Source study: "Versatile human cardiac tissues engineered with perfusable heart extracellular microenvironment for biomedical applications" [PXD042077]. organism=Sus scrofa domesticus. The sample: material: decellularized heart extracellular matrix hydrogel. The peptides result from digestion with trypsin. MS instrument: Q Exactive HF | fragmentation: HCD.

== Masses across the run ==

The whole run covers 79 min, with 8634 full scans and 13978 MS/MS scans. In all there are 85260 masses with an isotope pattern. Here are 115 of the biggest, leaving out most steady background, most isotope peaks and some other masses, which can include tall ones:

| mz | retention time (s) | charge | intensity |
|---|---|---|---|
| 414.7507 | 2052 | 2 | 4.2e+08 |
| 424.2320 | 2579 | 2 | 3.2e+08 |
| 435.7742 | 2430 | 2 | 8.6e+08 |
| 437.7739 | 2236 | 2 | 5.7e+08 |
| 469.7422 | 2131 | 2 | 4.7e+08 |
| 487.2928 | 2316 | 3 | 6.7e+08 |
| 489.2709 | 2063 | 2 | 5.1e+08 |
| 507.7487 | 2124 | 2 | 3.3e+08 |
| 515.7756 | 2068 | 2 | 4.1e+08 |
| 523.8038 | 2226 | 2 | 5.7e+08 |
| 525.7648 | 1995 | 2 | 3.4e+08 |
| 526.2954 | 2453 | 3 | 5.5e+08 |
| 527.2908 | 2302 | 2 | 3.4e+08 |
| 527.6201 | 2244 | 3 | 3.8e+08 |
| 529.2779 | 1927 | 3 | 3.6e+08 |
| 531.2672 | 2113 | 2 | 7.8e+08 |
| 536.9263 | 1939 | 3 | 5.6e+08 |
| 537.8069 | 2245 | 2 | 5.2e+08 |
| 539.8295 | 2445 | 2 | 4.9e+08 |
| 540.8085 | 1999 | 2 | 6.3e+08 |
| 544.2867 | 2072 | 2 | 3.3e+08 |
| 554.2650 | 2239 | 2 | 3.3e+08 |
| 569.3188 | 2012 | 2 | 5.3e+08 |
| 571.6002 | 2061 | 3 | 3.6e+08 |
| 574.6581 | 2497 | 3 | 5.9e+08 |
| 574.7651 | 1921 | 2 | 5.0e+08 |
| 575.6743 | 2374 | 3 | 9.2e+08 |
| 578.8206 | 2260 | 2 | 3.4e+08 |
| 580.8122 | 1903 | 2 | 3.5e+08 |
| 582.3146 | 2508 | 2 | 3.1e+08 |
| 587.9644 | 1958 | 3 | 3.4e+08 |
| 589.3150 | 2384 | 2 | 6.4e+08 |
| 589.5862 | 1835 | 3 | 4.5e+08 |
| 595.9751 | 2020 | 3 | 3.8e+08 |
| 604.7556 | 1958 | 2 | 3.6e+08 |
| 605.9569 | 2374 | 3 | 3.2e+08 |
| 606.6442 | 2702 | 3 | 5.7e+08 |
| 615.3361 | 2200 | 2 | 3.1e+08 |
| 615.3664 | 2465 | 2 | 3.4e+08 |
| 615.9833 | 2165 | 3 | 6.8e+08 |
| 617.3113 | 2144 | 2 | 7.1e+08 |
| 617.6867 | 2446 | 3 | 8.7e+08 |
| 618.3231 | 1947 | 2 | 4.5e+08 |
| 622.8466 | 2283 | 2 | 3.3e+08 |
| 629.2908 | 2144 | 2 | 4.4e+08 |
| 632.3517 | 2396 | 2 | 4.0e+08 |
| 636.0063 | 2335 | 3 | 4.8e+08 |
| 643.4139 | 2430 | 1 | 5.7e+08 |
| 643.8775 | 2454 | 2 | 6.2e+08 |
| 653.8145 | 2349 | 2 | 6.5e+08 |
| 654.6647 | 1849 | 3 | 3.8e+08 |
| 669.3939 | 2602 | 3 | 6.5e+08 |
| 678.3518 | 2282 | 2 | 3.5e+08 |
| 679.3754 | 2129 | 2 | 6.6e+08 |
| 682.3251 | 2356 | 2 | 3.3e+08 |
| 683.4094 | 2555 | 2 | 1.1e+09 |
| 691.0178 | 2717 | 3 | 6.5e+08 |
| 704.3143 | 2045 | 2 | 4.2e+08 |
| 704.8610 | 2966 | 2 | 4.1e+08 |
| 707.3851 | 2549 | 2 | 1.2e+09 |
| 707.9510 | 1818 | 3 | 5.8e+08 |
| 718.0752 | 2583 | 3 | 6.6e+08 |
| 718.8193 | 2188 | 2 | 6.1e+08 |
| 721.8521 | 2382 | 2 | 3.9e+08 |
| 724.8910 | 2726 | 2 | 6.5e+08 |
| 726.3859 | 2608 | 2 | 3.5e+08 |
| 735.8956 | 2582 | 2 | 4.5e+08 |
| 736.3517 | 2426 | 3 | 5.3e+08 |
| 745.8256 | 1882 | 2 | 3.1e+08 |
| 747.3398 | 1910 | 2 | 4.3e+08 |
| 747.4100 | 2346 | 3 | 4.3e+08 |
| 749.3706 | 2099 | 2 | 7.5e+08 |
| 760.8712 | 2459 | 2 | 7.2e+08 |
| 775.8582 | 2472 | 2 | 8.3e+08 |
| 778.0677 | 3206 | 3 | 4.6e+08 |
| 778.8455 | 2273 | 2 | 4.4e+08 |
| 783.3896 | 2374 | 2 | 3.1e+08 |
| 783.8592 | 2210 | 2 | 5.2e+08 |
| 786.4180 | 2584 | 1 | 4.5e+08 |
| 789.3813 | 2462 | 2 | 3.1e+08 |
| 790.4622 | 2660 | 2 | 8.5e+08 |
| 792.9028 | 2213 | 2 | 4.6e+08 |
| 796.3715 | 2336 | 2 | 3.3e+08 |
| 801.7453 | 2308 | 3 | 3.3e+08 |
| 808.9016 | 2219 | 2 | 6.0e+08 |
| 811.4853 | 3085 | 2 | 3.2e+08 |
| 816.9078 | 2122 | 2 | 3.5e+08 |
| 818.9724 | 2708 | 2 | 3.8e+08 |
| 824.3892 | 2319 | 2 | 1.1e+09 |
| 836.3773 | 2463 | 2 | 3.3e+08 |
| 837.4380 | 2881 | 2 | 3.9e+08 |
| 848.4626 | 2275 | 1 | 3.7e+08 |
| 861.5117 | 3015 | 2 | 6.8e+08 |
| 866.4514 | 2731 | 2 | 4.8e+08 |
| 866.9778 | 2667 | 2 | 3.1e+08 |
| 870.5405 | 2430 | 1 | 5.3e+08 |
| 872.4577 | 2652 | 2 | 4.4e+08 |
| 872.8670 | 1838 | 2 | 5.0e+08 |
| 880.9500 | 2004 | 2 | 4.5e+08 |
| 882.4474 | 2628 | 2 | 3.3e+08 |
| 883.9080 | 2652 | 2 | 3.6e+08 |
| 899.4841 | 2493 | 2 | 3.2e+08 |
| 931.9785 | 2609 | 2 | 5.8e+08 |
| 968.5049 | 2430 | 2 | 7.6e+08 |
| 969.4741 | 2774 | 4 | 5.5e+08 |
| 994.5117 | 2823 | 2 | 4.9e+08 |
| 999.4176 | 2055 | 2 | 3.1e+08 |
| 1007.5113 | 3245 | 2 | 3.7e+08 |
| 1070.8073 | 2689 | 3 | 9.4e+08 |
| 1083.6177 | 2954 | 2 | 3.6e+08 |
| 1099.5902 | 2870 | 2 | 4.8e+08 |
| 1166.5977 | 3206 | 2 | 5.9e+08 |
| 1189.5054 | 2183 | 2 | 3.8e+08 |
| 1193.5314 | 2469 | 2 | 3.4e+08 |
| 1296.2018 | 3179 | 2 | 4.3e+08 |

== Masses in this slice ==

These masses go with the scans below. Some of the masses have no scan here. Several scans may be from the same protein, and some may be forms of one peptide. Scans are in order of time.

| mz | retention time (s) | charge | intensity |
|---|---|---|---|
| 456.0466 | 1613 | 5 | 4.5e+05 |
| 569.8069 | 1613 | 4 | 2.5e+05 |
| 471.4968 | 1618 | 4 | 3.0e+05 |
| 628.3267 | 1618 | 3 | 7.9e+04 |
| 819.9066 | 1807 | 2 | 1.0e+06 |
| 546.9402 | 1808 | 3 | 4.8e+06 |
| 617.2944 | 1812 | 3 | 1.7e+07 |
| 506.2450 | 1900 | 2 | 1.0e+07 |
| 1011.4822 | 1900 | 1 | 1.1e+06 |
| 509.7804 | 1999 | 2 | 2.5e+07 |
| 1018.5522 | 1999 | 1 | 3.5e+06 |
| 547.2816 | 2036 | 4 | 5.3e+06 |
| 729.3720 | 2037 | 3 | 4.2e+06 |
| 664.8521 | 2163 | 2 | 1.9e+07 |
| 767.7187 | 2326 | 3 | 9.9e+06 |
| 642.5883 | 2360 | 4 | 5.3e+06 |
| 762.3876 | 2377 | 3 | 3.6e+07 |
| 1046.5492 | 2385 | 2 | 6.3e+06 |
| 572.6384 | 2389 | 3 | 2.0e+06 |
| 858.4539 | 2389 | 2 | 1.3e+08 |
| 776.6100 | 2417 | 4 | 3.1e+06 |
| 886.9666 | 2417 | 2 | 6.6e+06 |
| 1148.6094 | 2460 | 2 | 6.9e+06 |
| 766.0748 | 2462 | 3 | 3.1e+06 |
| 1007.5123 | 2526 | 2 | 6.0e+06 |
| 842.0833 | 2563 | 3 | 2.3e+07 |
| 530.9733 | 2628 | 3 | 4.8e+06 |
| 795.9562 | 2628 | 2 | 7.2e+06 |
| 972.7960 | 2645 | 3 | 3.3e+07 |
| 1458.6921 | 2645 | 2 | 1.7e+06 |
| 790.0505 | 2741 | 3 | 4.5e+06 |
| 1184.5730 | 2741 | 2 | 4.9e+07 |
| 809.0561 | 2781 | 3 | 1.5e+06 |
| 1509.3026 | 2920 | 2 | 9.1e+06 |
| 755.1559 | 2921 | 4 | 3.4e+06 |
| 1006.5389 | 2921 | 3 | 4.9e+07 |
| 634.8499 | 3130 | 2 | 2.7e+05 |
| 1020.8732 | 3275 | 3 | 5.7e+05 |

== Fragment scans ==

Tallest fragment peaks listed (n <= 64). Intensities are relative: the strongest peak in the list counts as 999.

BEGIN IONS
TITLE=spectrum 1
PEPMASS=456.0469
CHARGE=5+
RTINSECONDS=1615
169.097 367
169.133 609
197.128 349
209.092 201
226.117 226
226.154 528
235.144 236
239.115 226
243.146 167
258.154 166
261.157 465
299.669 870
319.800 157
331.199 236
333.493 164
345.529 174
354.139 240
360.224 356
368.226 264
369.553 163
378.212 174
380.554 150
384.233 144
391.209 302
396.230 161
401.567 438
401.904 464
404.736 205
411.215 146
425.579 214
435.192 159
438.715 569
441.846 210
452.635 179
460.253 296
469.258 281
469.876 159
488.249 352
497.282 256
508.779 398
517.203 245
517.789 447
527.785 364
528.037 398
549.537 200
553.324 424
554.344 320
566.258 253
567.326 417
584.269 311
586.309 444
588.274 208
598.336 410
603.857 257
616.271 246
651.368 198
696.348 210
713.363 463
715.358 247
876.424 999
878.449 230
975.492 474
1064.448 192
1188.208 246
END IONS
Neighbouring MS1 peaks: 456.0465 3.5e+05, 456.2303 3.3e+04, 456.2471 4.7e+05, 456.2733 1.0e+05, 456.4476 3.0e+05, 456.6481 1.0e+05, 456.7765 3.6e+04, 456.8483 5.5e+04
Candidates, best first:
1. APPKKPDNKEPVVYDTHVNK | 0.90
Explained peaks:
y2	261.157
y3	360.224
y4	497.282
y5	598.336
y5^2+	299.669
y6	713.363
y7	876.424
y7^2+	438.715
y8	975.492
y8^2+	488.249
y10^2+	586.309
y10^3+	391.209
b2	169.097
b12^2+	651.368
y2-H2O	243.146
prec-NH3^5+	452.635
int. DTH	354.139
int. YDTH	517.203
int. PDNKE	584.269

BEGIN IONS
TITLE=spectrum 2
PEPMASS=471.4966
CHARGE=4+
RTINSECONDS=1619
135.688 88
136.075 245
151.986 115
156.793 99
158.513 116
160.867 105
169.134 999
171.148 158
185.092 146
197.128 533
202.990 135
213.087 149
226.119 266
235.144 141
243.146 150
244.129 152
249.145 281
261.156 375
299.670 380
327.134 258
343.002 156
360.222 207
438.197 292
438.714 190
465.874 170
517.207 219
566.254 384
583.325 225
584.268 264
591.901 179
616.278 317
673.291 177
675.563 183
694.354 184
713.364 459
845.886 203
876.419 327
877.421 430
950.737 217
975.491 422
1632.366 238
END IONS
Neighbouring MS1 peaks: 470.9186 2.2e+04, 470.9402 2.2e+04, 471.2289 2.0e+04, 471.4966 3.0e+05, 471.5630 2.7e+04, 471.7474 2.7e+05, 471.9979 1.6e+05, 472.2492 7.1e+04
Relative to scan 1, the neutral mass is about 393.24 Da lighter. The peaks in common include that scan's y2, y3, y5^2+, y6, y7, y7^2+ and y8.
Candidates, best first:
1. KPDNKEPVVYDTHVNK | 0.99
Explained peaks:
y2	261.156
y3	360.222
y4^2+	249.145
y5^2+	299.670
y6	713.364
y7	876.419
y7^2+	438.714
y8	975.491
b5	583.325
y2-H2O	243.146
y2-NH3	244.129
b4-NH3	438.197
b6-H2O	694.354
int. YDTH	517.207
int. PDNKE	584.268
immonium Y	136.075

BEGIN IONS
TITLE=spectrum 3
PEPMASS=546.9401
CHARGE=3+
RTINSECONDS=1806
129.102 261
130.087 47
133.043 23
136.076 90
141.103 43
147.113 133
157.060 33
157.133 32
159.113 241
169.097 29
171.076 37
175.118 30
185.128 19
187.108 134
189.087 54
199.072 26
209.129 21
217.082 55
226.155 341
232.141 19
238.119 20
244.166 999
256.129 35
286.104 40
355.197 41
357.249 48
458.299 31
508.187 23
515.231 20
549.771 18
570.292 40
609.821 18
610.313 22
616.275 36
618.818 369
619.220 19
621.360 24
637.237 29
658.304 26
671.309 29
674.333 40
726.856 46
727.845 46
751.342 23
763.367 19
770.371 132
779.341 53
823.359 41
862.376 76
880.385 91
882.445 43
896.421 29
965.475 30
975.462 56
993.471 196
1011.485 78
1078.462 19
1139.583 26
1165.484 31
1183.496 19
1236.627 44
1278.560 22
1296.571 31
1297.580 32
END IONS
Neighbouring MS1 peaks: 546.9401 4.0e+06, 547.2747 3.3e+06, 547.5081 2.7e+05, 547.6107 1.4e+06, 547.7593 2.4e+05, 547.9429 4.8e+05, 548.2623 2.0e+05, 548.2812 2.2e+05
Candidates, best first:
1. VSSEPKEC(cam)TYTIPK | 0.99
Explained peaks:
y1	147.113
y2	244.166
y3	357.249
y4	458.299
y5	621.360
y7	882.445
y8	1011.485
y9	1139.583
y9^2+	570.292
y10	1236.627
y10^2+	618.818
y12^2+	726.856
y13^2+	770.371
b2	187.108
y1-H2O	129.102
y1-NH3	130.087
y2-H2O	226.155
y8-H2O	993.471
y11-H2O^2+	674.333
b2-H2O	169.097
b3-H2O	256.129
b6-H2O	610.313
a2	159.113
int. SE-CO	189.087
int. SE-H2O	199.072
int. SE	217.082
int. EPK	355.197
int. PKEC(cam)	515.231
int. PKEC(cam)T	616.275
int. PKEC(cam)TY	779.341
immonium C(cam)	133.043
immonium Y	136.076

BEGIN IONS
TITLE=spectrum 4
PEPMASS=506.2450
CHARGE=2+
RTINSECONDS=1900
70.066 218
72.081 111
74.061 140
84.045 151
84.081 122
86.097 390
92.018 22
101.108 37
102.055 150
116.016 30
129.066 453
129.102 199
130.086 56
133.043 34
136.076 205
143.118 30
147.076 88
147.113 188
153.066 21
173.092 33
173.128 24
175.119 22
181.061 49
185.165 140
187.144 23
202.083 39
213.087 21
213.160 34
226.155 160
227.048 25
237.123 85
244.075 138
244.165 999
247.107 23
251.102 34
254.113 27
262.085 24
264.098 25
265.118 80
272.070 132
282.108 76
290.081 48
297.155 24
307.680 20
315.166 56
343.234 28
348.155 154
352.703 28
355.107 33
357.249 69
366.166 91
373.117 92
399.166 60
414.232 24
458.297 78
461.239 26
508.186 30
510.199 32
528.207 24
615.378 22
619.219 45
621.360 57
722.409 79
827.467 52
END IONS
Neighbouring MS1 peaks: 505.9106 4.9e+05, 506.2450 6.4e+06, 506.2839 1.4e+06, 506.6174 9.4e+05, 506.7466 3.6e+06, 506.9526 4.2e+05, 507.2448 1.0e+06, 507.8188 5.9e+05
Compared with scan 3, this peptide measures about 627.32 Da lighter. The peaks in common include that scan's y1, y2, y3, y4 and y5.
Candidates, best first:
1. EC(cam)TYTIPK | 0.99
Explained peaks:
y1	147.113
y2	244.165
y3	357.249
y4	458.297
y5	621.360
y6	722.409
b2	290.081
y1-H2O	129.102
y1-NH3	130.086
y2-H2O	226.155
y6-H2O^2+	352.703
b2-H2O	272.070
b3-H2O	373.117
a1	102.055
a2	262.085
int. TY-CO	237.123
int. TY-H2O	247.107
int. TY	265.118
int. TYT-H2O	348.155
int. TYT	366.166
immonium P	70.066
immonium T	74.061
immonium E-H2O	84.045
immonium K-NH3	84.081
immonium L/I	86.097
immonium K	101.108
immonium C(cam)	133.043
immonium Y	136.076

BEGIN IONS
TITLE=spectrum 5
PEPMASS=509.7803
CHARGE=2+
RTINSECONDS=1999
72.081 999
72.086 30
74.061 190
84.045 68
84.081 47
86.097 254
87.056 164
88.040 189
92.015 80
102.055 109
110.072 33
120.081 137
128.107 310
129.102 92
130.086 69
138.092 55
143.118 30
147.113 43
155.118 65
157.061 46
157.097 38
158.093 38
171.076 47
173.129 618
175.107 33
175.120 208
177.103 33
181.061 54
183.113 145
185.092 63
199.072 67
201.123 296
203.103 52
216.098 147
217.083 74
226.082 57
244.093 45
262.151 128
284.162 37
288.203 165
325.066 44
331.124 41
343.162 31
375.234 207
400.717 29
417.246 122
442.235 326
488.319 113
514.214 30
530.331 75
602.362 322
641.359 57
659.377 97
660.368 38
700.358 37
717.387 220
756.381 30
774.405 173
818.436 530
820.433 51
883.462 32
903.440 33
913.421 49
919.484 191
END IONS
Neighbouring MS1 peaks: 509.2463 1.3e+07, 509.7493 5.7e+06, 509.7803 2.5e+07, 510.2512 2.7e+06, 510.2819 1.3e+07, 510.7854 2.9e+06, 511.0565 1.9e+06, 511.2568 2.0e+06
Candidates, best first:
1. VTTDNLLSR | 0.99
Explained peaks:
y1	175.120
y2	262.151
y3	375.234
y4	488.319
y5	602.362
y6	717.387
y7	818.436
y8	919.484
b2	201.123
y1-NH3	158.093
y6-NH3	700.358
y7-H2O^2+	400.717
b2-H2O	183.113
b3-H2O	284.162
b5-NH3	514.214
a2	173.129
int. TT-CO	175.107
int. TT-H2O	185.092
int. TD-H2O	199.072
int. TT	203.103
int. TD	217.083
int. TDN	331.124
int. DNL	343.162
immonium V	72.081
immonium T	74.061
immonium L/I	86.097
immonium N	87.056
immonium D	88.040
Probably mixed in: NEDELELR (2+), giving b2 244.093, y2 288.203, y3 417.246, y4 530.331, y5 659.377, y6 774.405, y7 903.440

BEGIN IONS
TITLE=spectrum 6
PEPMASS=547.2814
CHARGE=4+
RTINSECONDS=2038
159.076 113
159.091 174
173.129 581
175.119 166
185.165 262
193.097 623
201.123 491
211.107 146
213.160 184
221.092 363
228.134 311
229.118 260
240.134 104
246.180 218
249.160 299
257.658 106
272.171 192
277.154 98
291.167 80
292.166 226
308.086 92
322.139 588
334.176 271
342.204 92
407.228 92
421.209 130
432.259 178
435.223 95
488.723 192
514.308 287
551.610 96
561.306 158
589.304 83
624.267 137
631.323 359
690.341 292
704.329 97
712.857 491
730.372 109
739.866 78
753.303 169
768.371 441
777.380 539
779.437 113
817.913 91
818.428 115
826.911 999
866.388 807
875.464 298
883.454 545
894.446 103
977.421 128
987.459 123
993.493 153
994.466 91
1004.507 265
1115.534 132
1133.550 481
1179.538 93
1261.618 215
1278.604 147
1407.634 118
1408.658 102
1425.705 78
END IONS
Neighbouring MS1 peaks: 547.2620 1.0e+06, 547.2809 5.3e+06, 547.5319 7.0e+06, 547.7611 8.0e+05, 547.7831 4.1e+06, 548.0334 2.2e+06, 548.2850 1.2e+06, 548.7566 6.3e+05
Candidates, best first:
1. VTGYIVEYKEEGKEEWVK | 0.99
Explained peaks:
y2	246.180
y3	432.259
y4	561.306
y5	690.341
y6	818.428
y7	875.464
y8	1004.507
y9	1133.550
y10^2+	631.323
y11^2+	712.857
y12^2+	777.380
y13^2+	826.911
y13^3+	551.610
y14^2+	883.454
y14^3+	589.304
y16^2+	993.493
b2	201.123
b4	421.209
y9-H2O	1115.534
y12-H2O^2+	768.371
y13-H2O^2+	817.913
b3-H2O	240.134
b13-H2O^2+	739.866
a2	173.129
int. TG	159.076
int. IV-CO	185.165
int. GY-CO	193.097
int. VE-H2O	211.107
int. IV	213.160
int. GY	221.092
int. VE	229.118
int. YI-CO	249.160
int. YI	277.154
int. YK	292.166
int. TGY	322.139
int. GYI	334.176
int. IVE	342.204
int. TGYI	435.223
immonium W	159.091

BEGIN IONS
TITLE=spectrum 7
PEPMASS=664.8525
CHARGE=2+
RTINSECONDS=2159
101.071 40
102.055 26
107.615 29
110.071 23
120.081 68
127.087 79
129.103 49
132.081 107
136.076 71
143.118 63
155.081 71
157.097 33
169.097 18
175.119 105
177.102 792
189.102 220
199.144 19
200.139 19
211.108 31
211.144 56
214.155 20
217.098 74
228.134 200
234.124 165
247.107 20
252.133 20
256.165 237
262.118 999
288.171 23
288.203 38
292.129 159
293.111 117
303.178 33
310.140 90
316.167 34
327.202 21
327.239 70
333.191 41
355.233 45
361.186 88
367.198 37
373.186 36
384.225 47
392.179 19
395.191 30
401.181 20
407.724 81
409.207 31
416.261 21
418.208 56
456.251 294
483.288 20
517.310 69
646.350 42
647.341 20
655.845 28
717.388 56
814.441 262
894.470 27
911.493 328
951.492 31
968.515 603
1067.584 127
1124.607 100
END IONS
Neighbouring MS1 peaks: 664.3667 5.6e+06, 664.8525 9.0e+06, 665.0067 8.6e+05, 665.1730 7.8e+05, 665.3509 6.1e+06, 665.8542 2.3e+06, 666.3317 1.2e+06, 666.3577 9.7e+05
Candidates, best first:
1. (cam)-FGVGPPAETIQR | 0.85
Explained peaks:
y1	175.119
y2	303.178
y3	416.261
y4	517.310
y5	646.350
y6	717.388
y7	814.441
y7^2+	407.724
y8	911.493
y8^2+	456.251
y9	968.515
y10	1067.584
y11	1124.607
b2	262.118
b3	361.186
b4	418.208
y8-NH3	894.470
y9-NH3	951.492
a1	177.102
a2	234.124
a3	333.191
prec-H2O^2+	655.845
int. GP-CO	127.087
int. GV-CO	129.103
int. GP	155.081
int. GV	157.097
int. PA	169.097
int. GPP	252.133
int. PPAE	395.191
immonium Q	101.071
immonium E	102.055
immonium F	120.081

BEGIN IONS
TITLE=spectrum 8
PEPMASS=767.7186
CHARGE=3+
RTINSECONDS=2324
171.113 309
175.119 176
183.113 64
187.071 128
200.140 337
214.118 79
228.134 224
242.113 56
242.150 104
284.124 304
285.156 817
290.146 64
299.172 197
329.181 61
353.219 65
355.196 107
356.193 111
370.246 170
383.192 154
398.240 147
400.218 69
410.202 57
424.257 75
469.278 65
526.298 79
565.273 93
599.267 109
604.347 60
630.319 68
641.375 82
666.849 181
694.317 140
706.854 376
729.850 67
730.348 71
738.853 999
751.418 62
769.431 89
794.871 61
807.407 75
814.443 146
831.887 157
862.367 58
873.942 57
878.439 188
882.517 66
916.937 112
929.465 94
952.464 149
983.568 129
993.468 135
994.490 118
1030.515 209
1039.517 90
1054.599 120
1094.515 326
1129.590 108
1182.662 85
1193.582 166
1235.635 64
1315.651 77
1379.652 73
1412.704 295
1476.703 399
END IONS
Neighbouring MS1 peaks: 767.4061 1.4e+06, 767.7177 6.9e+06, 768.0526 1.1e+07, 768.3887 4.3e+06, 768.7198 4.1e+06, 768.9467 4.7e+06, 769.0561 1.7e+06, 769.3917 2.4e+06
Candidates, best first:
1. AVNIAGIGEPGEVTDAIEM(ox)KDR | 0.99
Explained peaks:
y1	175.119
y2	290.146
y4	565.273
y5	694.317
y6	807.407
y7	878.439
y8	993.468
y9	1094.515
y10	1193.582
y12	1379.652
y13	1476.703
y13^2+	738.853
y15^2+	831.887
y17^2+	916.937
y18^2+	952.464
b2	171.113
b3	285.156
b4	398.240
b5	469.278
b6	526.298
y5-CH4SO	630.319
y7-CH4SO	814.443
y8-CH4SO	929.465
y9-CH4SO	1030.515
y10-CH4SO	1129.590
y12-CH4SO	1315.651
y13-CH4SO	1412.704
y13-CH4SO^2+	706.854
y13-H2O^2+	729.850
y13-NH3^2+	730.348
a4	370.246
int. GE	187.071
int. NI-CO	200.140
int. VN	214.118
int. NI	228.134
int. IAG	242.150
int. GEP	284.124
int. NIA	299.172
int. NIAG	356.193
int. PGEV	383.192
int. PGEVTD	599.267

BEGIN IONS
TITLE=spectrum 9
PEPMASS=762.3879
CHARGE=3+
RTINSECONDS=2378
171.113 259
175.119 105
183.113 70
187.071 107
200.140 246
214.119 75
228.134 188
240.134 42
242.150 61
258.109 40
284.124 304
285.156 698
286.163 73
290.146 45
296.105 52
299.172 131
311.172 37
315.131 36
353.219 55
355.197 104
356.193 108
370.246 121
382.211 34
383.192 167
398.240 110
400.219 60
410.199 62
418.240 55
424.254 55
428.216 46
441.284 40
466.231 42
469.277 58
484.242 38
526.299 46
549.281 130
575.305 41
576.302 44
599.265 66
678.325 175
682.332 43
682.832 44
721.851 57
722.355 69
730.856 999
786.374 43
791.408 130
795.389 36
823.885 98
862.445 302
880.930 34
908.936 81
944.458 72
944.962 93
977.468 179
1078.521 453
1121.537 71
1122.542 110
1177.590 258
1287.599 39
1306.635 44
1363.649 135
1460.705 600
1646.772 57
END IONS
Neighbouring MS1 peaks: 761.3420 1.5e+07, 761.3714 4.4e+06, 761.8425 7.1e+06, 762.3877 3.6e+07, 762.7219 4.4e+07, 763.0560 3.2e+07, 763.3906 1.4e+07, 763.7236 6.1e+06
Compared with scan 8, the neutral mass is about 15.99 Da lighter. Shared peaks include scan 8's b2, b3, b4, b5, b6, y1 and y2. Shifted by that mass: that scan's y4 to 549.281, y5 to 678.325, y6 to 791.408, y7 to 862.445, y8 to 977.468.
Candidates, best first:
1. AVNIAGIGEPGEVTDAIEMKDR | 0.99
Explained peaks:
y1	175.119
y2	290.146
y3	418.240
y4	549.281
y5	678.325
y6	791.408
y7	862.445
y8	977.468
y9	1078.521
y10	1177.590
y11	1306.635
y12	1363.649
y12^2+	682.332
y13	1460.705
y13^2+	730.856
y15	1646.772
y15^2+	823.885
y17^2+	908.936
y18^2+	944.458
b2	171.113
b3	285.156
b4	398.240
b5	469.277
b6	526.299
y13-H2O^2+	721.851
y14-H2O^2+	786.374
a4	370.246
a5	441.284
int. GE	187.071
int. NI-CO	200.140
int. VN	214.119
int. NI	228.134
int. IAG	242.150
int. GEP	284.124
int. NIA	299.172
int. NIAG	356.193
int. PGEV	383.192
int. PGEVT	484.242
int. PGEVTD	599.265
y12^2+ 13C	682.832
y13-H2O^2+ 13C	722.355
y18^2+ 13C	944.962

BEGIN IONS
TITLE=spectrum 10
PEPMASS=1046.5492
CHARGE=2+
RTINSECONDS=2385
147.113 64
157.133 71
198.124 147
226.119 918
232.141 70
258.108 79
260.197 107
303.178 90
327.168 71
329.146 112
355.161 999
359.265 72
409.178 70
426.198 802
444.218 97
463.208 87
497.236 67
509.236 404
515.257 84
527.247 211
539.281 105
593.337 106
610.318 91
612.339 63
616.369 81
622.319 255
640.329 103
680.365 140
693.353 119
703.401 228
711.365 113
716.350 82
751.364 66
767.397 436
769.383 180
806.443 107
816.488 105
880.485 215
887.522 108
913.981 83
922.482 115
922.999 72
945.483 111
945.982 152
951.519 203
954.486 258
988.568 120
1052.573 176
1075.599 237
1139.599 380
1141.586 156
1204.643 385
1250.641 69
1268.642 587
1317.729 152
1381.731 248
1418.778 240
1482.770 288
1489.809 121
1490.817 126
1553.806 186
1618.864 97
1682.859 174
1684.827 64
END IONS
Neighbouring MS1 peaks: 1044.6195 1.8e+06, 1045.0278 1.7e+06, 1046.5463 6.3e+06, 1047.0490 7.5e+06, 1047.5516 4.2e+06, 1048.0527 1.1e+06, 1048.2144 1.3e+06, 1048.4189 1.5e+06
Candidates, best first:
1. ALPQEATIESTAISSSM(ox)VIK | 0.99
Explained peaks:
y1	147.113
y2	260.197
y3	359.265
y5	593.337
y6	680.365
y7	767.397
y8	880.485
y9	951.519
y10	1052.573
y11	1139.599
y12	1268.642
y13	1381.731
y14	1482.770
y15	1553.806
y16	1682.859
y18^2+	954.486
b5	539.281
b6	610.318
b7	711.365
b11	1141.586
y6-CH4SO	616.369
y7-CH4SO	703.401
y8-CH4SO	816.488
y9-CH4SO	887.522
y10-CH4SO	988.568
y11-CH4SO	1075.599
y12-CH4SO	1204.643
y12-H2O	1250.641
y13-CH4SO	1317.729
y14-CH4SO	1418.778
y15-CH4SO	1489.809
y16-CH4SO	1618.864
y18-CH4SO^2+	922.482
y18-H2O^2+	945.483
y18-NH3^2+	945.982
b7-H2O	693.353
b8-H2O	806.443
a2	157.133
int. QEA	329.146
int. PQE	355.161
int. PQEA	426.198
int. PQEAT	527.247
int. PQEATI	640.329
y15-CH4SO 13C	1490.817

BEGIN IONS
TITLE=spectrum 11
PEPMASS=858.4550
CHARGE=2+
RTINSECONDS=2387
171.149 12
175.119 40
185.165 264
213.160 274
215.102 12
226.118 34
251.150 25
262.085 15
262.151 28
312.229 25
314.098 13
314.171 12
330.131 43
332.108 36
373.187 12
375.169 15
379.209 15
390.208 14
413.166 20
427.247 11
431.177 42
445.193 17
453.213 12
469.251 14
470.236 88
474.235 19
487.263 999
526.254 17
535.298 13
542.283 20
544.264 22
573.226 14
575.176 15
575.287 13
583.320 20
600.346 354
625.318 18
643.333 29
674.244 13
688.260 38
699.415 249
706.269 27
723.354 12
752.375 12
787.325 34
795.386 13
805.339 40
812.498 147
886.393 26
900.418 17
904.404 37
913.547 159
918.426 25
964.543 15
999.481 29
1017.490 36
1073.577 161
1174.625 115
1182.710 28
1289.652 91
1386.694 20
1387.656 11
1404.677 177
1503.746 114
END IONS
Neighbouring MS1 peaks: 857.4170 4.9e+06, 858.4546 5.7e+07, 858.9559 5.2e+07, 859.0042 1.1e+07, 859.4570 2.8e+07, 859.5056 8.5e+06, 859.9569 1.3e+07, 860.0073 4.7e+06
Candidates, best first:
1. LVVDDTC(cam)TLVIPQSR | 0.99
Explained peaks:
y1	175.119
y2	262.151
y3	390.208
y4	487.263
y5	600.346
y6	699.415
y7	812.498
y8	913.547
y9	1073.577
y10	1174.625
y11	1289.652
y12	1404.677
y13	1503.746
y13^2+	752.375
b2	213.160
b3	312.229
b5	542.283
b6	643.333
b8	904.404
b9	1017.490
y3-NH3	373.187
y4-H2O	469.251
y4-NH3	470.236
y5-NH3	583.320
y12-NH3	1387.656
b6-H2O	625.318
b8-H2O	886.393
b9-H2O	999.481
a2	185.165
int. VD	215.102
int. PQ	226.118
int. TC(cam)	262.085
int. DDT-H2O	314.098
int. VVD	314.171
int. VDD	330.131
int. DDT	332.108
int. C(cam)TL	375.169
int. VDDT	431.177
int. C(cam)TLV	474.235

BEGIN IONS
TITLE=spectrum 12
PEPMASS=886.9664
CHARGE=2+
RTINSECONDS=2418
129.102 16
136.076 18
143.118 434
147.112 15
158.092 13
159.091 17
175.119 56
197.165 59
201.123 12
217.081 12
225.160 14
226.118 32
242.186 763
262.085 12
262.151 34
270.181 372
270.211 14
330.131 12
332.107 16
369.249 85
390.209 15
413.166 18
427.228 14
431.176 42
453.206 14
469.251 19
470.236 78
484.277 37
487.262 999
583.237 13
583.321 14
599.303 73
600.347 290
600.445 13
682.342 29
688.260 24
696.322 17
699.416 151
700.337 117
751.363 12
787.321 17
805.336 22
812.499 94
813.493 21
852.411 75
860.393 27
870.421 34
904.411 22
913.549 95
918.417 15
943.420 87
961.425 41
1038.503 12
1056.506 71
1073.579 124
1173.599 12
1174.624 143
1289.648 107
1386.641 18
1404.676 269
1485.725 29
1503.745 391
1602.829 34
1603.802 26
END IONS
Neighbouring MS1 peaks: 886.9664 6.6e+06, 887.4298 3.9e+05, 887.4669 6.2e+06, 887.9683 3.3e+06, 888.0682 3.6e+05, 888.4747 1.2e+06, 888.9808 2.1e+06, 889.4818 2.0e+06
Against scan 11, this peptide measures about 57.02 Da heavier. Recurring here: scan 11's y6, y7, y8, y9, y10, y11, y12 and y13. Shifted by that mass: that scan's b2 to 270.181, b3 to 369.249, b5 to 599.303, b8 to 961.425.
Candidates, best first:
1. (cam)-LVVDDTC(cam)TLVIPQSR | 0.75
Explained peaks:
y1	175.119
y2	262.151
y3	390.209
y4	487.262
y5	600.347
y6	699.416
y7	812.499
y8	913.549
y9	1073.579
y10	1174.624
y11	1289.648
y12	1404.676
y13	1503.745
y14	1602.829
b2	270.181
b3	369.249
b4	484.277
b5	599.303
b8	961.425
y1-NH3	158.092
y4-H2O	469.251
y4-NH3	470.236
y5-NH3	583.321
y13-H2O	1485.725
b6-H2O	682.342
b8-H2O	943.420
b9-H2O	1056.506
a1	143.118
a2	242.186
int. DT	217.081
int. PQ	226.118
int. TC(cam)	262.085
int. VDD	330.131
int. DDT	332.107
int. VDDT	431.176

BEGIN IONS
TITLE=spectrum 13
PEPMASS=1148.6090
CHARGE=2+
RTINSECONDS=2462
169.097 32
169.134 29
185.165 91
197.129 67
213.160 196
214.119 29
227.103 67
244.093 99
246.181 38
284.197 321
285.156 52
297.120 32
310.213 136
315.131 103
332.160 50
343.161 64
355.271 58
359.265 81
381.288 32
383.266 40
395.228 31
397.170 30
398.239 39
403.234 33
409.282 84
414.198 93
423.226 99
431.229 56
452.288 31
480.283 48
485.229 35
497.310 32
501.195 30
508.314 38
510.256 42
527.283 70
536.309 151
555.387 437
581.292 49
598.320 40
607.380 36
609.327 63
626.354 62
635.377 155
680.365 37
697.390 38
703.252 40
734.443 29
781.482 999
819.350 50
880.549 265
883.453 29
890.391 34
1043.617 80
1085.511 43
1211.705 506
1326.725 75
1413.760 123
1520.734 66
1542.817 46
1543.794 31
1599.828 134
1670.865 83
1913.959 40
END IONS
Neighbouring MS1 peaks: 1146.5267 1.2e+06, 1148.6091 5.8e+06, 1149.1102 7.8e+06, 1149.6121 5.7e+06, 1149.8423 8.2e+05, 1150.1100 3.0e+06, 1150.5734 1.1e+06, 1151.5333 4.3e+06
Candidates, best first:
1. VLAVNEAGESDPAYVPEPVLVK | 0.99
Explained peaks:
y2	246.181
y3	359.265
y5	555.387
y7	781.482
y8	880.549
y9	1043.617
y11	1211.705
y12	1326.725
y13	1413.760
y14	1542.817
y15	1599.828
y16	1670.865
y18	1913.959
b2	213.160
b3	284.197
b4	383.266
b5	497.310
b6	626.354
b7	697.390
b9	883.453
b11	1085.511
b5-NH3	480.283
b6-NH3	609.327
b7-NH3	680.365
a2	185.165
a4	355.271
int. PA	169.097
int. VP-CO	169.134
int. VP	197.129
int. VN	214.119
int. PE	227.103
int. NE	244.093
int. AVN	285.156
int. NEA-H2O	297.120
int. PVL	310.213
int. NEA	315.131
int. PAY	332.160
int. VNE	343.161
int. LAVN	398.239
int. PVLV	409.282
int. AVNE	414.198
int. VPEP	423.226
int. PAYV	431.229
int. PEPVL	536.309
int. PEPVLV	635.377

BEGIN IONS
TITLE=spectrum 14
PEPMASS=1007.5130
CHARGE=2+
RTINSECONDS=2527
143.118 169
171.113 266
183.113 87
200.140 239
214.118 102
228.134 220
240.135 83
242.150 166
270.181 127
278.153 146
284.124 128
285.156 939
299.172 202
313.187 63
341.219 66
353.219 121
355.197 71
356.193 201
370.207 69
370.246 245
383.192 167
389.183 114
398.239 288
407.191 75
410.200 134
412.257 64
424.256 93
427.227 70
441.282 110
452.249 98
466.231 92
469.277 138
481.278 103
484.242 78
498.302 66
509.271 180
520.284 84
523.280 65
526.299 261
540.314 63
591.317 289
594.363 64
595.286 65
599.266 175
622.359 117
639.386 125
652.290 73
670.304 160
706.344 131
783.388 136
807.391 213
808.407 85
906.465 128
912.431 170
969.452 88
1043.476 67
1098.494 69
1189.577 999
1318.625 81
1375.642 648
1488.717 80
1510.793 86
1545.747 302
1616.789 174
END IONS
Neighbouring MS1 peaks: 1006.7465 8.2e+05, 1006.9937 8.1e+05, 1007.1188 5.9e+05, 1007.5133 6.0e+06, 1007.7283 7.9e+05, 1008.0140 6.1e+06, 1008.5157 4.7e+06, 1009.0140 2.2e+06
Relative to scan 9, the neutral mass is about 271.13 Da lighter. Recurring here: that scan's b2, b3, b4, b5 and b6. Shifted by that mass: that scan's y4 to 278.153 (y2 here), y6 to 520.284 (y4 here), y7 to 591.317 (y5 here), y8 to 706.344 (y6 here), y9 to 807.391 (y7 here).
Candidates, best first:
1. AVNIAGIGEPGEVTDAIEMK | 0.99
Explained peaks:
y2	278.153
y4	520.284
y5	591.317
y6	706.344
y7	807.391
y8	906.465
y11	1189.577
y12	1318.625
y13	1375.642
y14	1488.717
y15	1545.747
y16	1616.789
b2	171.113
b3	285.156
b4	398.239
b5	469.277
b6	526.299
b7	639.386
y3-H2O	389.183
b5-NH3	452.249
b6-NH3	509.271
b7-NH3	622.359
a2	143.118
a4	370.246
a5	441.282
a6	498.302
int. NI-CO	200.140
int. VN	214.118
int. NI	228.134
int. IAG	242.150
int. GEP	284.124
int. NIA	299.172
int. NIAG	356.193
int. PGEV	383.192
int. PGEVT	484.242
int. PGEVTD	599.266

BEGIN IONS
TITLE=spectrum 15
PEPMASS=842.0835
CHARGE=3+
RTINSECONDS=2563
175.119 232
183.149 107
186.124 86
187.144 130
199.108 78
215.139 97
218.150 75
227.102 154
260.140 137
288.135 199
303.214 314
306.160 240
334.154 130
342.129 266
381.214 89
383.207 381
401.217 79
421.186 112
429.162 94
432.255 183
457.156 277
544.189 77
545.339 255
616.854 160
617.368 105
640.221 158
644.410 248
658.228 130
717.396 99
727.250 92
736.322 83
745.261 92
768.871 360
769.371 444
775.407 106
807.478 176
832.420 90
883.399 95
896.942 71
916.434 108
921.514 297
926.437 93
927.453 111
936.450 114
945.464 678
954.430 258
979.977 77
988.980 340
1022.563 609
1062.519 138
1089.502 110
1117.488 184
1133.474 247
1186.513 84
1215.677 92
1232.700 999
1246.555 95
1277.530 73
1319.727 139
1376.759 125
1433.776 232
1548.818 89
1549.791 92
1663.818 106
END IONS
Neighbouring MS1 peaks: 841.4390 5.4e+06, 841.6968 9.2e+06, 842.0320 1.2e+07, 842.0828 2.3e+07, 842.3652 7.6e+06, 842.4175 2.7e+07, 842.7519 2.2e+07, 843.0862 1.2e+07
Candidates, best first:
1. LTWFSPEDDGGSPITNYVIEKR | 0.99
Explained peaks:
y1	175.119
y2	303.214
y3	432.255
y4	545.339
y5	644.410
y6	807.478
y7	921.514
y8	1022.563
y10	1232.700
y10^2+	616.854
y11	1319.727
y12	1376.759
y13	1433.776
y13^2+	717.396
y14	1548.818
y15	1663.818
y15^2+	832.420
y16^2+	896.942
y17^2+	945.464
y18^2+	988.980
y19^2+	1062.519
b2	215.139
b3	401.217
y10-NH3	1215.677
y17-H2O^2+	936.450
y18-H2O^2+	979.977
b3-H2O	383.207
a2	187.144
int. PE-CO	199.108
int. PE	227.102
int. TW-CO	260.140
int. TW	288.135
int. WF-CO	306.160
int. WF	334.154
int. PED	342.129
int. WFS	421.186
int. SPED	429.162
int. PEDD	457.156
Probably mixed in: FTSRDEFAYC(cam)LGC(cam)FC(cam)DLYAK (3+), giving y2 218.150, y3 381.214, b6 736.322, b7 883.399, b8 954.430, b9 1117.488, y9 1133.474, y10 1246.555, b10 1277.530

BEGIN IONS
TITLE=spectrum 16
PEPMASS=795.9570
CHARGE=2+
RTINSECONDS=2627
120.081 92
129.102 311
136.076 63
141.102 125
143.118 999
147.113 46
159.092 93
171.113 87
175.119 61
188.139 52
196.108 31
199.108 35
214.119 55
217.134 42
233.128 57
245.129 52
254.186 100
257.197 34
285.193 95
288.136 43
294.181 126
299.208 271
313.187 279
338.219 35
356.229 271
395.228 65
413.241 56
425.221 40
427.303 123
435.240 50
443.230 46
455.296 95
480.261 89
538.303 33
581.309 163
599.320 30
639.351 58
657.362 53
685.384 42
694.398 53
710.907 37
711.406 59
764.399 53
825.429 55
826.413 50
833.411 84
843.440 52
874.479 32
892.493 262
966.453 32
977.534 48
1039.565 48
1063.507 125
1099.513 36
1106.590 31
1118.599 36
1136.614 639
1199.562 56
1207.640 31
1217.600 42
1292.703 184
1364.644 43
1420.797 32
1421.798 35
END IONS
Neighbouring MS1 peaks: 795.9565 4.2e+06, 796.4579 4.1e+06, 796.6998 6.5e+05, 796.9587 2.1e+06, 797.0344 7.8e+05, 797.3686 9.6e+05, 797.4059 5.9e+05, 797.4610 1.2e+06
Candidates, best first:
1. (cam)-IKGVPFPTLTWFK | 0.90
Explained peaks:
y1	147.113
y2	294.181
y3	480.261
y4	581.309
y5	694.398
y7	892.493
y8	1039.565
y9	1136.614
y11	1292.703
y12	1420.797
y12^2+	710.907
b1	171.113
b2	299.208
b3	356.229
b4	455.296
y1-H2O	129.102
y7-H2O	874.479
y9-H2O	1118.599
b3-H2O	338.219
a1	143.118
a4	427.303
int. PT	199.108
int. PF-CO	217.134
int. PF	245.129
int. KGV	285.193
int. TW	288.136
int. PTLT	413.241
int. PFPT	443.230
int. PTLTW	599.320
int. PFPTLT	657.362
immonium F	120.081
immonium W	159.092
y12^2+ 13C	711.406
y12 13C	1421.798

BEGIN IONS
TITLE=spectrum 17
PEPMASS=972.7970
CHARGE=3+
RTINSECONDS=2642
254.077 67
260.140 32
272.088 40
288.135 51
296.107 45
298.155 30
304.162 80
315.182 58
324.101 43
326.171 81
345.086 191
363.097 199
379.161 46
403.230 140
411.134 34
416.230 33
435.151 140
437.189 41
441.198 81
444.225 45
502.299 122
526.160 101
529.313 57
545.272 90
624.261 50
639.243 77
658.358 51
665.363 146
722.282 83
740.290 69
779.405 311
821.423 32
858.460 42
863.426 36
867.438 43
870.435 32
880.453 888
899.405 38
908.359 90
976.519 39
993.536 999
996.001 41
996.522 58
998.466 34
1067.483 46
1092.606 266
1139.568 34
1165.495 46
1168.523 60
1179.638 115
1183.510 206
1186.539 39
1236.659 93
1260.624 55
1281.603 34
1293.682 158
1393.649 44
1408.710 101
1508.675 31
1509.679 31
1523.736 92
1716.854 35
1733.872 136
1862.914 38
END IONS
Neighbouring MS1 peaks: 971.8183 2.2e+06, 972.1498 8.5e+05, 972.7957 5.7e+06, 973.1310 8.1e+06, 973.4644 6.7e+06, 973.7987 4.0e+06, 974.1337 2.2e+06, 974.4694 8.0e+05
Candidates, best first:
1. DSC(cam)YLTWKEPLDDGGSVITNYVVER | 0.99
Explained peaks:
y2	304.162
y3	403.230
y4	502.299
y5	665.363
y6	779.405
y7	880.453
y8	993.536
y9	1092.606
y10	1179.638
y11	1236.659
y12	1293.682
y13	1408.710
y14	1523.736
y16	1733.872
y16^2+	867.438
y17	1862.914
y18^2+	996.001
y20^2+	1139.568
b3	363.097
b4	526.160
b5	639.243
b6	740.290
b9	1183.510
b11	1393.649
b12	1508.675
y7-NH3	863.426
y8-NH3	976.519
y16-NH3	1716.854
b3-H2O	345.086
b6-H2O	722.282
b7-H2O	908.359
b9-H2O	1165.495
int. TW-CO	260.140
int. TW	288.135
int. C(cam)Y-CO	296.107
int. WK	315.182
int. C(cam)Y	324.101
int. PLD	326.171
int. TNY	379.161
int. SC(cam)Y	411.134
int. TWK	416.230
int. C(cam)YL	437.189
int. PLDD	441.198
int. WKE	444.225
int. LTWK	529.313
int. TWKE	545.272
b12 13C	1509.679

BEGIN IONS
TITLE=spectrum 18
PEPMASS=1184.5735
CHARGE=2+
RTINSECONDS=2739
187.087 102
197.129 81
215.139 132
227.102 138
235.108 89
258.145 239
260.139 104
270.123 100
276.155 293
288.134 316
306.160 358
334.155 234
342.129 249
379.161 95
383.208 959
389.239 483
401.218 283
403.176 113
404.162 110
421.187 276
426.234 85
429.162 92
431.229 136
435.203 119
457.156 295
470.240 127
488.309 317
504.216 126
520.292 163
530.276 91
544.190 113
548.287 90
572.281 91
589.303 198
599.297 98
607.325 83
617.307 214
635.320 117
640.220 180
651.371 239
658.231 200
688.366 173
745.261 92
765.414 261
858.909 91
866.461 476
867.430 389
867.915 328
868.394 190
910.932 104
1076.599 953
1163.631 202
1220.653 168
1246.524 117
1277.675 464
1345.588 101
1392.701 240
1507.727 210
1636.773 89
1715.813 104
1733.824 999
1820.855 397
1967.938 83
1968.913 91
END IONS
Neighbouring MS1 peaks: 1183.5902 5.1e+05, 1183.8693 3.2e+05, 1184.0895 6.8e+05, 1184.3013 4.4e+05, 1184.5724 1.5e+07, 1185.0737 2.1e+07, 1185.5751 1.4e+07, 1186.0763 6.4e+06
Compared with scan 15, this peptide measures about 156.10 Da lighter. The peaks in common include scan 15's b2 and b3. Moved by the same mass: that scan's y3 to 276.155 (y2 here), y4 to 389.239 (y3 here), y5 to 488.309 (y4 here), y6 to 651.371 (y5 here), y7 to 765.414 (y6 here).
Candidates, best first:
1. LTWFSPEDDGGSPITNYVIEK | 0.99
Explained peaks:
y2	276.155
y3	389.239
y4	488.309
y5	651.371
y6	765.414
y7	866.461
y9	1076.599
y10	1163.631
y11	1220.653
y12	1277.675
y13	1392.701
y14	1507.727
y15	1636.773
y16	1733.824
y17	1820.855
y17^2+	910.932
y18	1967.938
b2	215.139
b3	401.218
b4	548.287
b5	635.320
y2-H2O	258.145
y16-H2O	1715.813
y16-NH3^2+	858.909
b2-H2O	197.129
b3-H2O	383.208
b4-H2O	530.276
b5-H2O	617.307
a4	520.292
a5	607.325
int. PE	227.102
int. FS	235.108
int. TW-CO	260.139
int. TW-H2O	270.123
int. TW	288.134
int. WF-CO	306.160
int. WF	334.155
int. PED	342.129
int. TNY	379.161
int. WFS-H2O	403.176
int. WFS	421.187
int. PITN	426.234
int. SPED	429.162
int. TWF	435.203
int. PEDD	457.156
int. PITNYV	688.366

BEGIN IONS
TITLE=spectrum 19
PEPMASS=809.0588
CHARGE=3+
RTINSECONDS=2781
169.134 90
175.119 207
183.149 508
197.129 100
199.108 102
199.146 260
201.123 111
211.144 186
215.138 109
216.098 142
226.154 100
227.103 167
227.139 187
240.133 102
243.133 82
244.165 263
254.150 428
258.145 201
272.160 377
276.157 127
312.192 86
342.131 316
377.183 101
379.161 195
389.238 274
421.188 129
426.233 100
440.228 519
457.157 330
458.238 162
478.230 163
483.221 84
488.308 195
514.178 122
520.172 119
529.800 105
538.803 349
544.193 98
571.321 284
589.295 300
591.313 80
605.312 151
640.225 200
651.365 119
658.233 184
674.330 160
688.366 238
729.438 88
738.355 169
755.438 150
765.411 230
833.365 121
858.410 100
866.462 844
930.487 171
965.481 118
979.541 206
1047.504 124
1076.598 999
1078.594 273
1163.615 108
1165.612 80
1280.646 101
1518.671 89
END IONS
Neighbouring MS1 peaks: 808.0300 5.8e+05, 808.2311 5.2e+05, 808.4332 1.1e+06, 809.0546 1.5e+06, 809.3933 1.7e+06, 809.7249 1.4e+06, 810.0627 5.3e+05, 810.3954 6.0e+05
Relative to scan 18, this peptide measures about 57.02 Da heavier. Shared peaks include scan 18's y2, y3, y4, y5, y6, y7, y9 and y10. Moved by the same mass: that scan's b2 to 272.160, b3 to 458.238, b4 to 605.312.
Candidates, best first:
1. (cam)-LTWFSPEDDGGSPITNYVIEK | 0.75
Explained peaks:
y2	276.157
y3	389.238
y4	488.308
y5	651.365
y6	765.411
y7	866.462
y8	979.541
y9	1076.598
y9^2+	538.803
y10	1163.615
b2	272.160
b3	458.238
b4	605.312
y2-H2O	258.145
y9-H2O^2+	529.800
y16-H2O^2+	858.410
b2-H2O	254.150
b3-H2O	440.228
b5-H2O	674.330
a2	244.165
int. PI-CO	183.149
int. IT-H2O	197.129
int. PE-CO	199.108
int. PI	211.144
int. IT	215.138
int. TN	216.098
int. PE	227.103
int. IE	243.133
int. PIT	312.192
int. PED	342.131
int. NYV	377.183
int. TNY	379.161
int. WFS	421.188
int. PITN	426.233
int. PEDD	457.157
int. TNYV	478.230
int. PEDDG	514.178
int. PITNY	589.295
int. PITNYV	688.366

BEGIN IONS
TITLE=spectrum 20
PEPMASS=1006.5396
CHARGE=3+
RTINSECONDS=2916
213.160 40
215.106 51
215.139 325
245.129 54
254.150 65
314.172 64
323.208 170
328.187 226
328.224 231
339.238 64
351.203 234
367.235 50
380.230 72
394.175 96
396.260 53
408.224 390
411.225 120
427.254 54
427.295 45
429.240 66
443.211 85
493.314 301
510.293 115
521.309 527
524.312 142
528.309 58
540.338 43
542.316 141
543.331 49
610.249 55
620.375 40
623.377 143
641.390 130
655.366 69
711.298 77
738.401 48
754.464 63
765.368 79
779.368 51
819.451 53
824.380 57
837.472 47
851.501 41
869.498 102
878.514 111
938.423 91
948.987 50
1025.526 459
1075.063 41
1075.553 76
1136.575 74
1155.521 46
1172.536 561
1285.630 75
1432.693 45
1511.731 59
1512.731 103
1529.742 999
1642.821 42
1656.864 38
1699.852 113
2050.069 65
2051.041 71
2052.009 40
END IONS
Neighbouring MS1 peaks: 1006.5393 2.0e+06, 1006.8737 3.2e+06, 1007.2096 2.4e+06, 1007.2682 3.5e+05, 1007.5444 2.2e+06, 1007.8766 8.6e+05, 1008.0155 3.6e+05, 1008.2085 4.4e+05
Candidates, best first:
1. TIIVDVLDVPGPVGIPFLPHNLTTDSC(cam)K | 0.99
Explained peaks:
y3	394.175
y5	610.249
y6	711.298
y7	824.380
y8	938.423
y10	1172.536
y11	1285.630
y12	1432.693
y13	1529.742
y13^2+	765.368
y14	1642.821
y15	1699.852
y19	2050.069
y19^2+	1025.526
y20^2+	1075.063
b2	215.139
b3	328.224
b4	427.295
b5	542.316
b6	641.390
b7	754.464
b8	869.498
y10-NH3	1155.521
y13-H2O	1511.731
y13-NH3	1512.731
b5-H2O	524.312
b6-H2O	623.377
b8-H2O	851.501
int. IV	213.160
int. PF	245.129
int. VPG	254.150
int. VDV	314.172
int. IVD	328.187
int. VPGP	351.203
int. PVGI	367.235
int. PGPVG	408.224
int. IVDV	427.254
int. DVLD	443.211
int. PGPVGI	521.309

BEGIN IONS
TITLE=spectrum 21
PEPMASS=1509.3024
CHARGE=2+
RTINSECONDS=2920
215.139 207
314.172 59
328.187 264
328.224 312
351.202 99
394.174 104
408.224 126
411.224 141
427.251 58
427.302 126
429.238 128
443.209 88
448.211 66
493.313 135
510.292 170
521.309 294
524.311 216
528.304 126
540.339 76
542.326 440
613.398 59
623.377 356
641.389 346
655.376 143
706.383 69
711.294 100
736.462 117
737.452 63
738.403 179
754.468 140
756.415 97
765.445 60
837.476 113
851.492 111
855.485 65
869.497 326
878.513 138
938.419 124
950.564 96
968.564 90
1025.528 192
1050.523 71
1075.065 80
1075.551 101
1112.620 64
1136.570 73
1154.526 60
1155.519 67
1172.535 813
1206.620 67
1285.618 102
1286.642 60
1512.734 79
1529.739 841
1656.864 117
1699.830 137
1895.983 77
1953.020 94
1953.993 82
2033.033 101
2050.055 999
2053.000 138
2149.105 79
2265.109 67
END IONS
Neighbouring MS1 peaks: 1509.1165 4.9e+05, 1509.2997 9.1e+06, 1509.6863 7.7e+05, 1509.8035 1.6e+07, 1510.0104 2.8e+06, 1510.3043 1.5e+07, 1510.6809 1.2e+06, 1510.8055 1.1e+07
The same neutral mass as scan 20, in a different charge state and at about the same time. The peaks in common include that scan's y8, y10, y11, y13, y15, y19, y19^2+ and y20^2+.
Candidates, best first:
1. TIIVDVLDVPGPVGIPFLPHNLTTDSC(cam)K | 0.99
Explained peaks:
y3	394.174
y6	711.294
y8	938.419
y10	1172.535
y11	1285.618
y13	1529.739
y15	1699.830
y17	1895.983
y18	1953.020
y19	2050.055
y19^2+	1025.528
y20	2149.105
y20^2+	1075.065
b2	215.139
b3	328.224
b5	542.326
b6	641.389
b7	754.468
b8	869.497
b9	968.564
y10-H2O	1154.526
y10-NH3	1155.519
y13-NH3	1512.734
y19-NH3	2033.033
b5-H2O	524.311
b6-H2O	623.377
b7-H2O	736.462
b8-H2O	851.492
b9-H2O	950.564
int. VDV	314.172
int. IVD	328.187
int. VPGP	351.202
int. PGPVG	408.224
int. PGPVGI	521.309

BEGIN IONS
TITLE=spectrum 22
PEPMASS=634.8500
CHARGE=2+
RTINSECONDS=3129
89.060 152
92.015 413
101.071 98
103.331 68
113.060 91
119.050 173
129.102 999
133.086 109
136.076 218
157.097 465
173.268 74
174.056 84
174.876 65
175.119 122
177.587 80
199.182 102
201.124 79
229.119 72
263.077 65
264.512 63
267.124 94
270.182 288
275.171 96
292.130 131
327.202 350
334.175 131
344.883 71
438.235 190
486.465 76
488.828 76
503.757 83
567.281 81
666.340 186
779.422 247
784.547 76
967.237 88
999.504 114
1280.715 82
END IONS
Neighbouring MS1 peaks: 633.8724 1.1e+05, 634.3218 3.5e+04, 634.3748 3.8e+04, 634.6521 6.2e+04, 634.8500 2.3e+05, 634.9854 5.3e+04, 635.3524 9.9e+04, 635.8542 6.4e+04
Candidates, best first:
1. (carb)-ILGYIVEYQK | 0.90
Explained peaks:
y2	275.171
y3	438.235
y4	567.281
y5	666.340
y6	779.422
y8	999.504
b1	157.097
b2	270.182
b3	327.202
a1	129.102
int. VE-CO	201.124
int. VE	229.119
int. YQ	292.130
int. LGY	334.175
immonium Q	101.071
immonium Y	136.076

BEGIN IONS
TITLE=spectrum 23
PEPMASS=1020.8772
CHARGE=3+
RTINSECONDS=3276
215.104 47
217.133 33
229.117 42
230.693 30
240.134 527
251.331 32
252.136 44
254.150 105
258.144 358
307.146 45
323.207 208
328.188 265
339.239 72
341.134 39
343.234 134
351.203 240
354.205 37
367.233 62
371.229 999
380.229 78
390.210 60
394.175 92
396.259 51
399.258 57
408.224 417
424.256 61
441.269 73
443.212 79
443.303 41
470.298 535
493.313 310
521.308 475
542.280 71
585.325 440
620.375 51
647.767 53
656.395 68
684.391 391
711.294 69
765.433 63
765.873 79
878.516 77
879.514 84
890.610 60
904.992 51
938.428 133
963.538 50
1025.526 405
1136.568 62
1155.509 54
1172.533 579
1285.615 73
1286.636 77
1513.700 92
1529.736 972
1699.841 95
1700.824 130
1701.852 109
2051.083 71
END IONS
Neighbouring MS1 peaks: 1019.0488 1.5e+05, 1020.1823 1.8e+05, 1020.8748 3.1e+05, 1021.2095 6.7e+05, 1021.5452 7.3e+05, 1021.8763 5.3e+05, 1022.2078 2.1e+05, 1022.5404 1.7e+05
Relative to scan 20, the neutral mass is about 43.01 Da heavier. Shared peaks include that scan's y3, y6, y8, y10, y11, y13, y15 and y19^2+. Shifted by that mass: that scan's b2 to 258.144, b3 to 371.229, b4 to 470.298, b5 to 585.325, b6 to 684.391.
Candidates, best first:
1. (carb)-TIIVDVLDVPGPVGIPFLPHNLTTDSC(cam)K | 0.90
Explained peaks:
y2	307.146
y3	394.175
y6	711.294
y8	938.428
y10	1172.533
y11	1285.615
y13	1529.736
y15	1699.841
y19^2+	1025.526
b2	258.144
b3	371.229
b4	470.298
b5	585.325
b6	684.391
y10-NH3	1155.509
b2-H2O	240.134
a3	343.234
a6	656.395
int. VD	215.104
int. LD	229.117
int. PGP	252.136
int. VPG	254.150
int. IVD	328.188
int. VPGP	351.203
int. PVGI	367.233
int. PGPVG	408.224
int. IIVD	441.269
int. DVLD	443.212
int. PGPVGI	521.308

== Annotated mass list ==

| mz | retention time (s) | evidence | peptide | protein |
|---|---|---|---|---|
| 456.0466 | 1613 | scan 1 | APPKKPDNKEPVVYDTHVNK | Titin (A0A8D0P1X1) |
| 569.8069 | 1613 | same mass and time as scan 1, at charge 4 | APPKKPDNKEPVVYDTHVNK | Titin (A0A8D0P1X1) |
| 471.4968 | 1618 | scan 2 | KPDNKEPVVYDTHVNK | Titin (A0A8D0P1X1) |
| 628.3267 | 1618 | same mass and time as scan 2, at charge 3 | KPDNKEPVVYDTHVNK | Titin (A0A8D0P1X1) |
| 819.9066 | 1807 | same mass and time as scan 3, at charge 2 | VSSEPKEC(cam)TYTIPK | Titin (A0A8D0P1X1) |
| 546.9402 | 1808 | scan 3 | VSSEPKEC(cam)TYTIPK | Titin (A0A8D0P1X1) |
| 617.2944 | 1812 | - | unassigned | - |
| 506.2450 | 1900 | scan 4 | EC(cam)TYTIPK | Titin (A0A8D0P1X1) |
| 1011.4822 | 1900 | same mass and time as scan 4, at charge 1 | EC(cam)TYTIPK | Titin (A0A8D0P1X1) |
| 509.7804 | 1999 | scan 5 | VTTDNLLSR | Titin (A0A8D0P1X1) |
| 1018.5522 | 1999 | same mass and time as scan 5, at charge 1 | VTTDNLLSR | Titin (A0A8D0P1X1) |
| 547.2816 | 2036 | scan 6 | VTGYIVEYKEEGKEEWVK | Titin (A0A8D0P1X1) |
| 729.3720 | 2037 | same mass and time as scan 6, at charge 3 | VTGYIVEYKEEGKEEWVK | Titin (A0A8D0P1X1) |
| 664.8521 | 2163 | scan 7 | (cam)-FGVGPPAETIQR | Titin (A0A8D0P1X1) |
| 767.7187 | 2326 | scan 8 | AVNIAGIGEPGEVTDAIEM(ox)KDR | Titin (A0A8D0P1X1) |
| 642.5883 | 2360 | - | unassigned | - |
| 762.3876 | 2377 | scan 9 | AVNIAGIGEPGEVTDAIEMKDR | Titin (A0A8D0P1X1) |
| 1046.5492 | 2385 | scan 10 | ALPQEATIESTAISSSM(ox)VIK | Titin (A0A8D0P1X1) |
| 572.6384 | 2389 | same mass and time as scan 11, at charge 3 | LVVDDTC(cam)TLVIPQSR | Titin (A0A8D0P1X1) |
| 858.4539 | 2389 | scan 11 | LVVDDTC(cam)TLVIPQSR | Titin (A0A8D0P1X1) |
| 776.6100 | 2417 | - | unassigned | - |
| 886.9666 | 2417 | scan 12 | (cam)-LVVDDTC(cam)TLVIPQSR (uncertain) | Titin (A0A8D0P1X1), if the peptide is right |
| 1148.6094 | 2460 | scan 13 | VLAVNEAGESDPAYVPEPVLVK | Titin (A0A8D0P1X1) |
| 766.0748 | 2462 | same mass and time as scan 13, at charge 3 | VLAVNEAGESDPAYVPEPVLVK | Titin (A0A8D0P1X1) |
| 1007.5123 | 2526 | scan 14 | AVNIAGIGEPGEVTDAIEMK | Titin (A0A8D0P1X1) |
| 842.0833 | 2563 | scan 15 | LTWFSPEDDGGSPITNYVIEKR | Titin (A0A8D0P1X1) |
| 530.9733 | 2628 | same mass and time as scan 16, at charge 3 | (cam)-IKGVPFPTLTWFK | Titin (A0A8D0P1X1) |
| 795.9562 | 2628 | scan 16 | (cam)-IKGVPFPTLTWFK | Titin (A0A8D0P1X1) |
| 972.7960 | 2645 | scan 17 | DSC(cam)YLTWKEPLDDGGSVITNYVVER | Titin (A0A8D0P1X1) |
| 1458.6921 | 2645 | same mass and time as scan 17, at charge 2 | DSC(cam)YLTWKEPLDDGGSVITNYVVER | Titin (A0A8D0P1X1) |
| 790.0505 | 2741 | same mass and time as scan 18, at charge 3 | LTWFSPEDDGGSPITNYVIEK | Titin (A0A8D0P1X1) |
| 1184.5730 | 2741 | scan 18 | LTWFSPEDDGGSPITNYVIEK | Titin (A0A8D0P1X1) |
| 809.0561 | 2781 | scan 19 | (cam)-LTWFSPEDDGGSPITNYVIEK (uncertain) | Titin (A0A8D0P1X1), if the peptide is right |
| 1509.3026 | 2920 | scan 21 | TIIVDVLDVPGPVGIPFLPHNLTTDSC(cam)K | Titin (A0A8D0P1X1) |
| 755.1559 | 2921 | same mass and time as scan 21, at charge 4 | TIIVDVLDVPGPVGIPFLPHNLTTDSC(cam)K | Titin (A0A8D0P1X1) |
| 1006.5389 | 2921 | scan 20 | TIIVDVLDVPGPVGIPFLPHNLTTDSC(cam)K | Titin (A0A8D0P1X1) |
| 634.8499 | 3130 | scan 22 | (carb)-ILGYIVEYQK | Titin (A0A8D0P1X1) |
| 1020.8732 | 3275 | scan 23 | (carb)-TIIVDVLDVPGPVGIPFLPHNLTTDSC(cam)K | Titin (A0A8D0P1X1) |

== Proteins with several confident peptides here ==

- Scans 1, 2, 3, 4, 5, 6, 7, 8, 9, 10, 11, 13, 14, 15, 16, 17, 18, 20, 21, 22 and 23: 18 peptides of Titin (A0A8D0P1X1). These scans cover residues 9599-9610, 9748-9795, 9875-9888, 10060-10077, 10105-10126, 10172-10191, 10215-10264, 10374-10382, 10752-10761, 10797-10818 and 10932-10956 of its 27034 residues. Scans 12 and 19 may belong here too.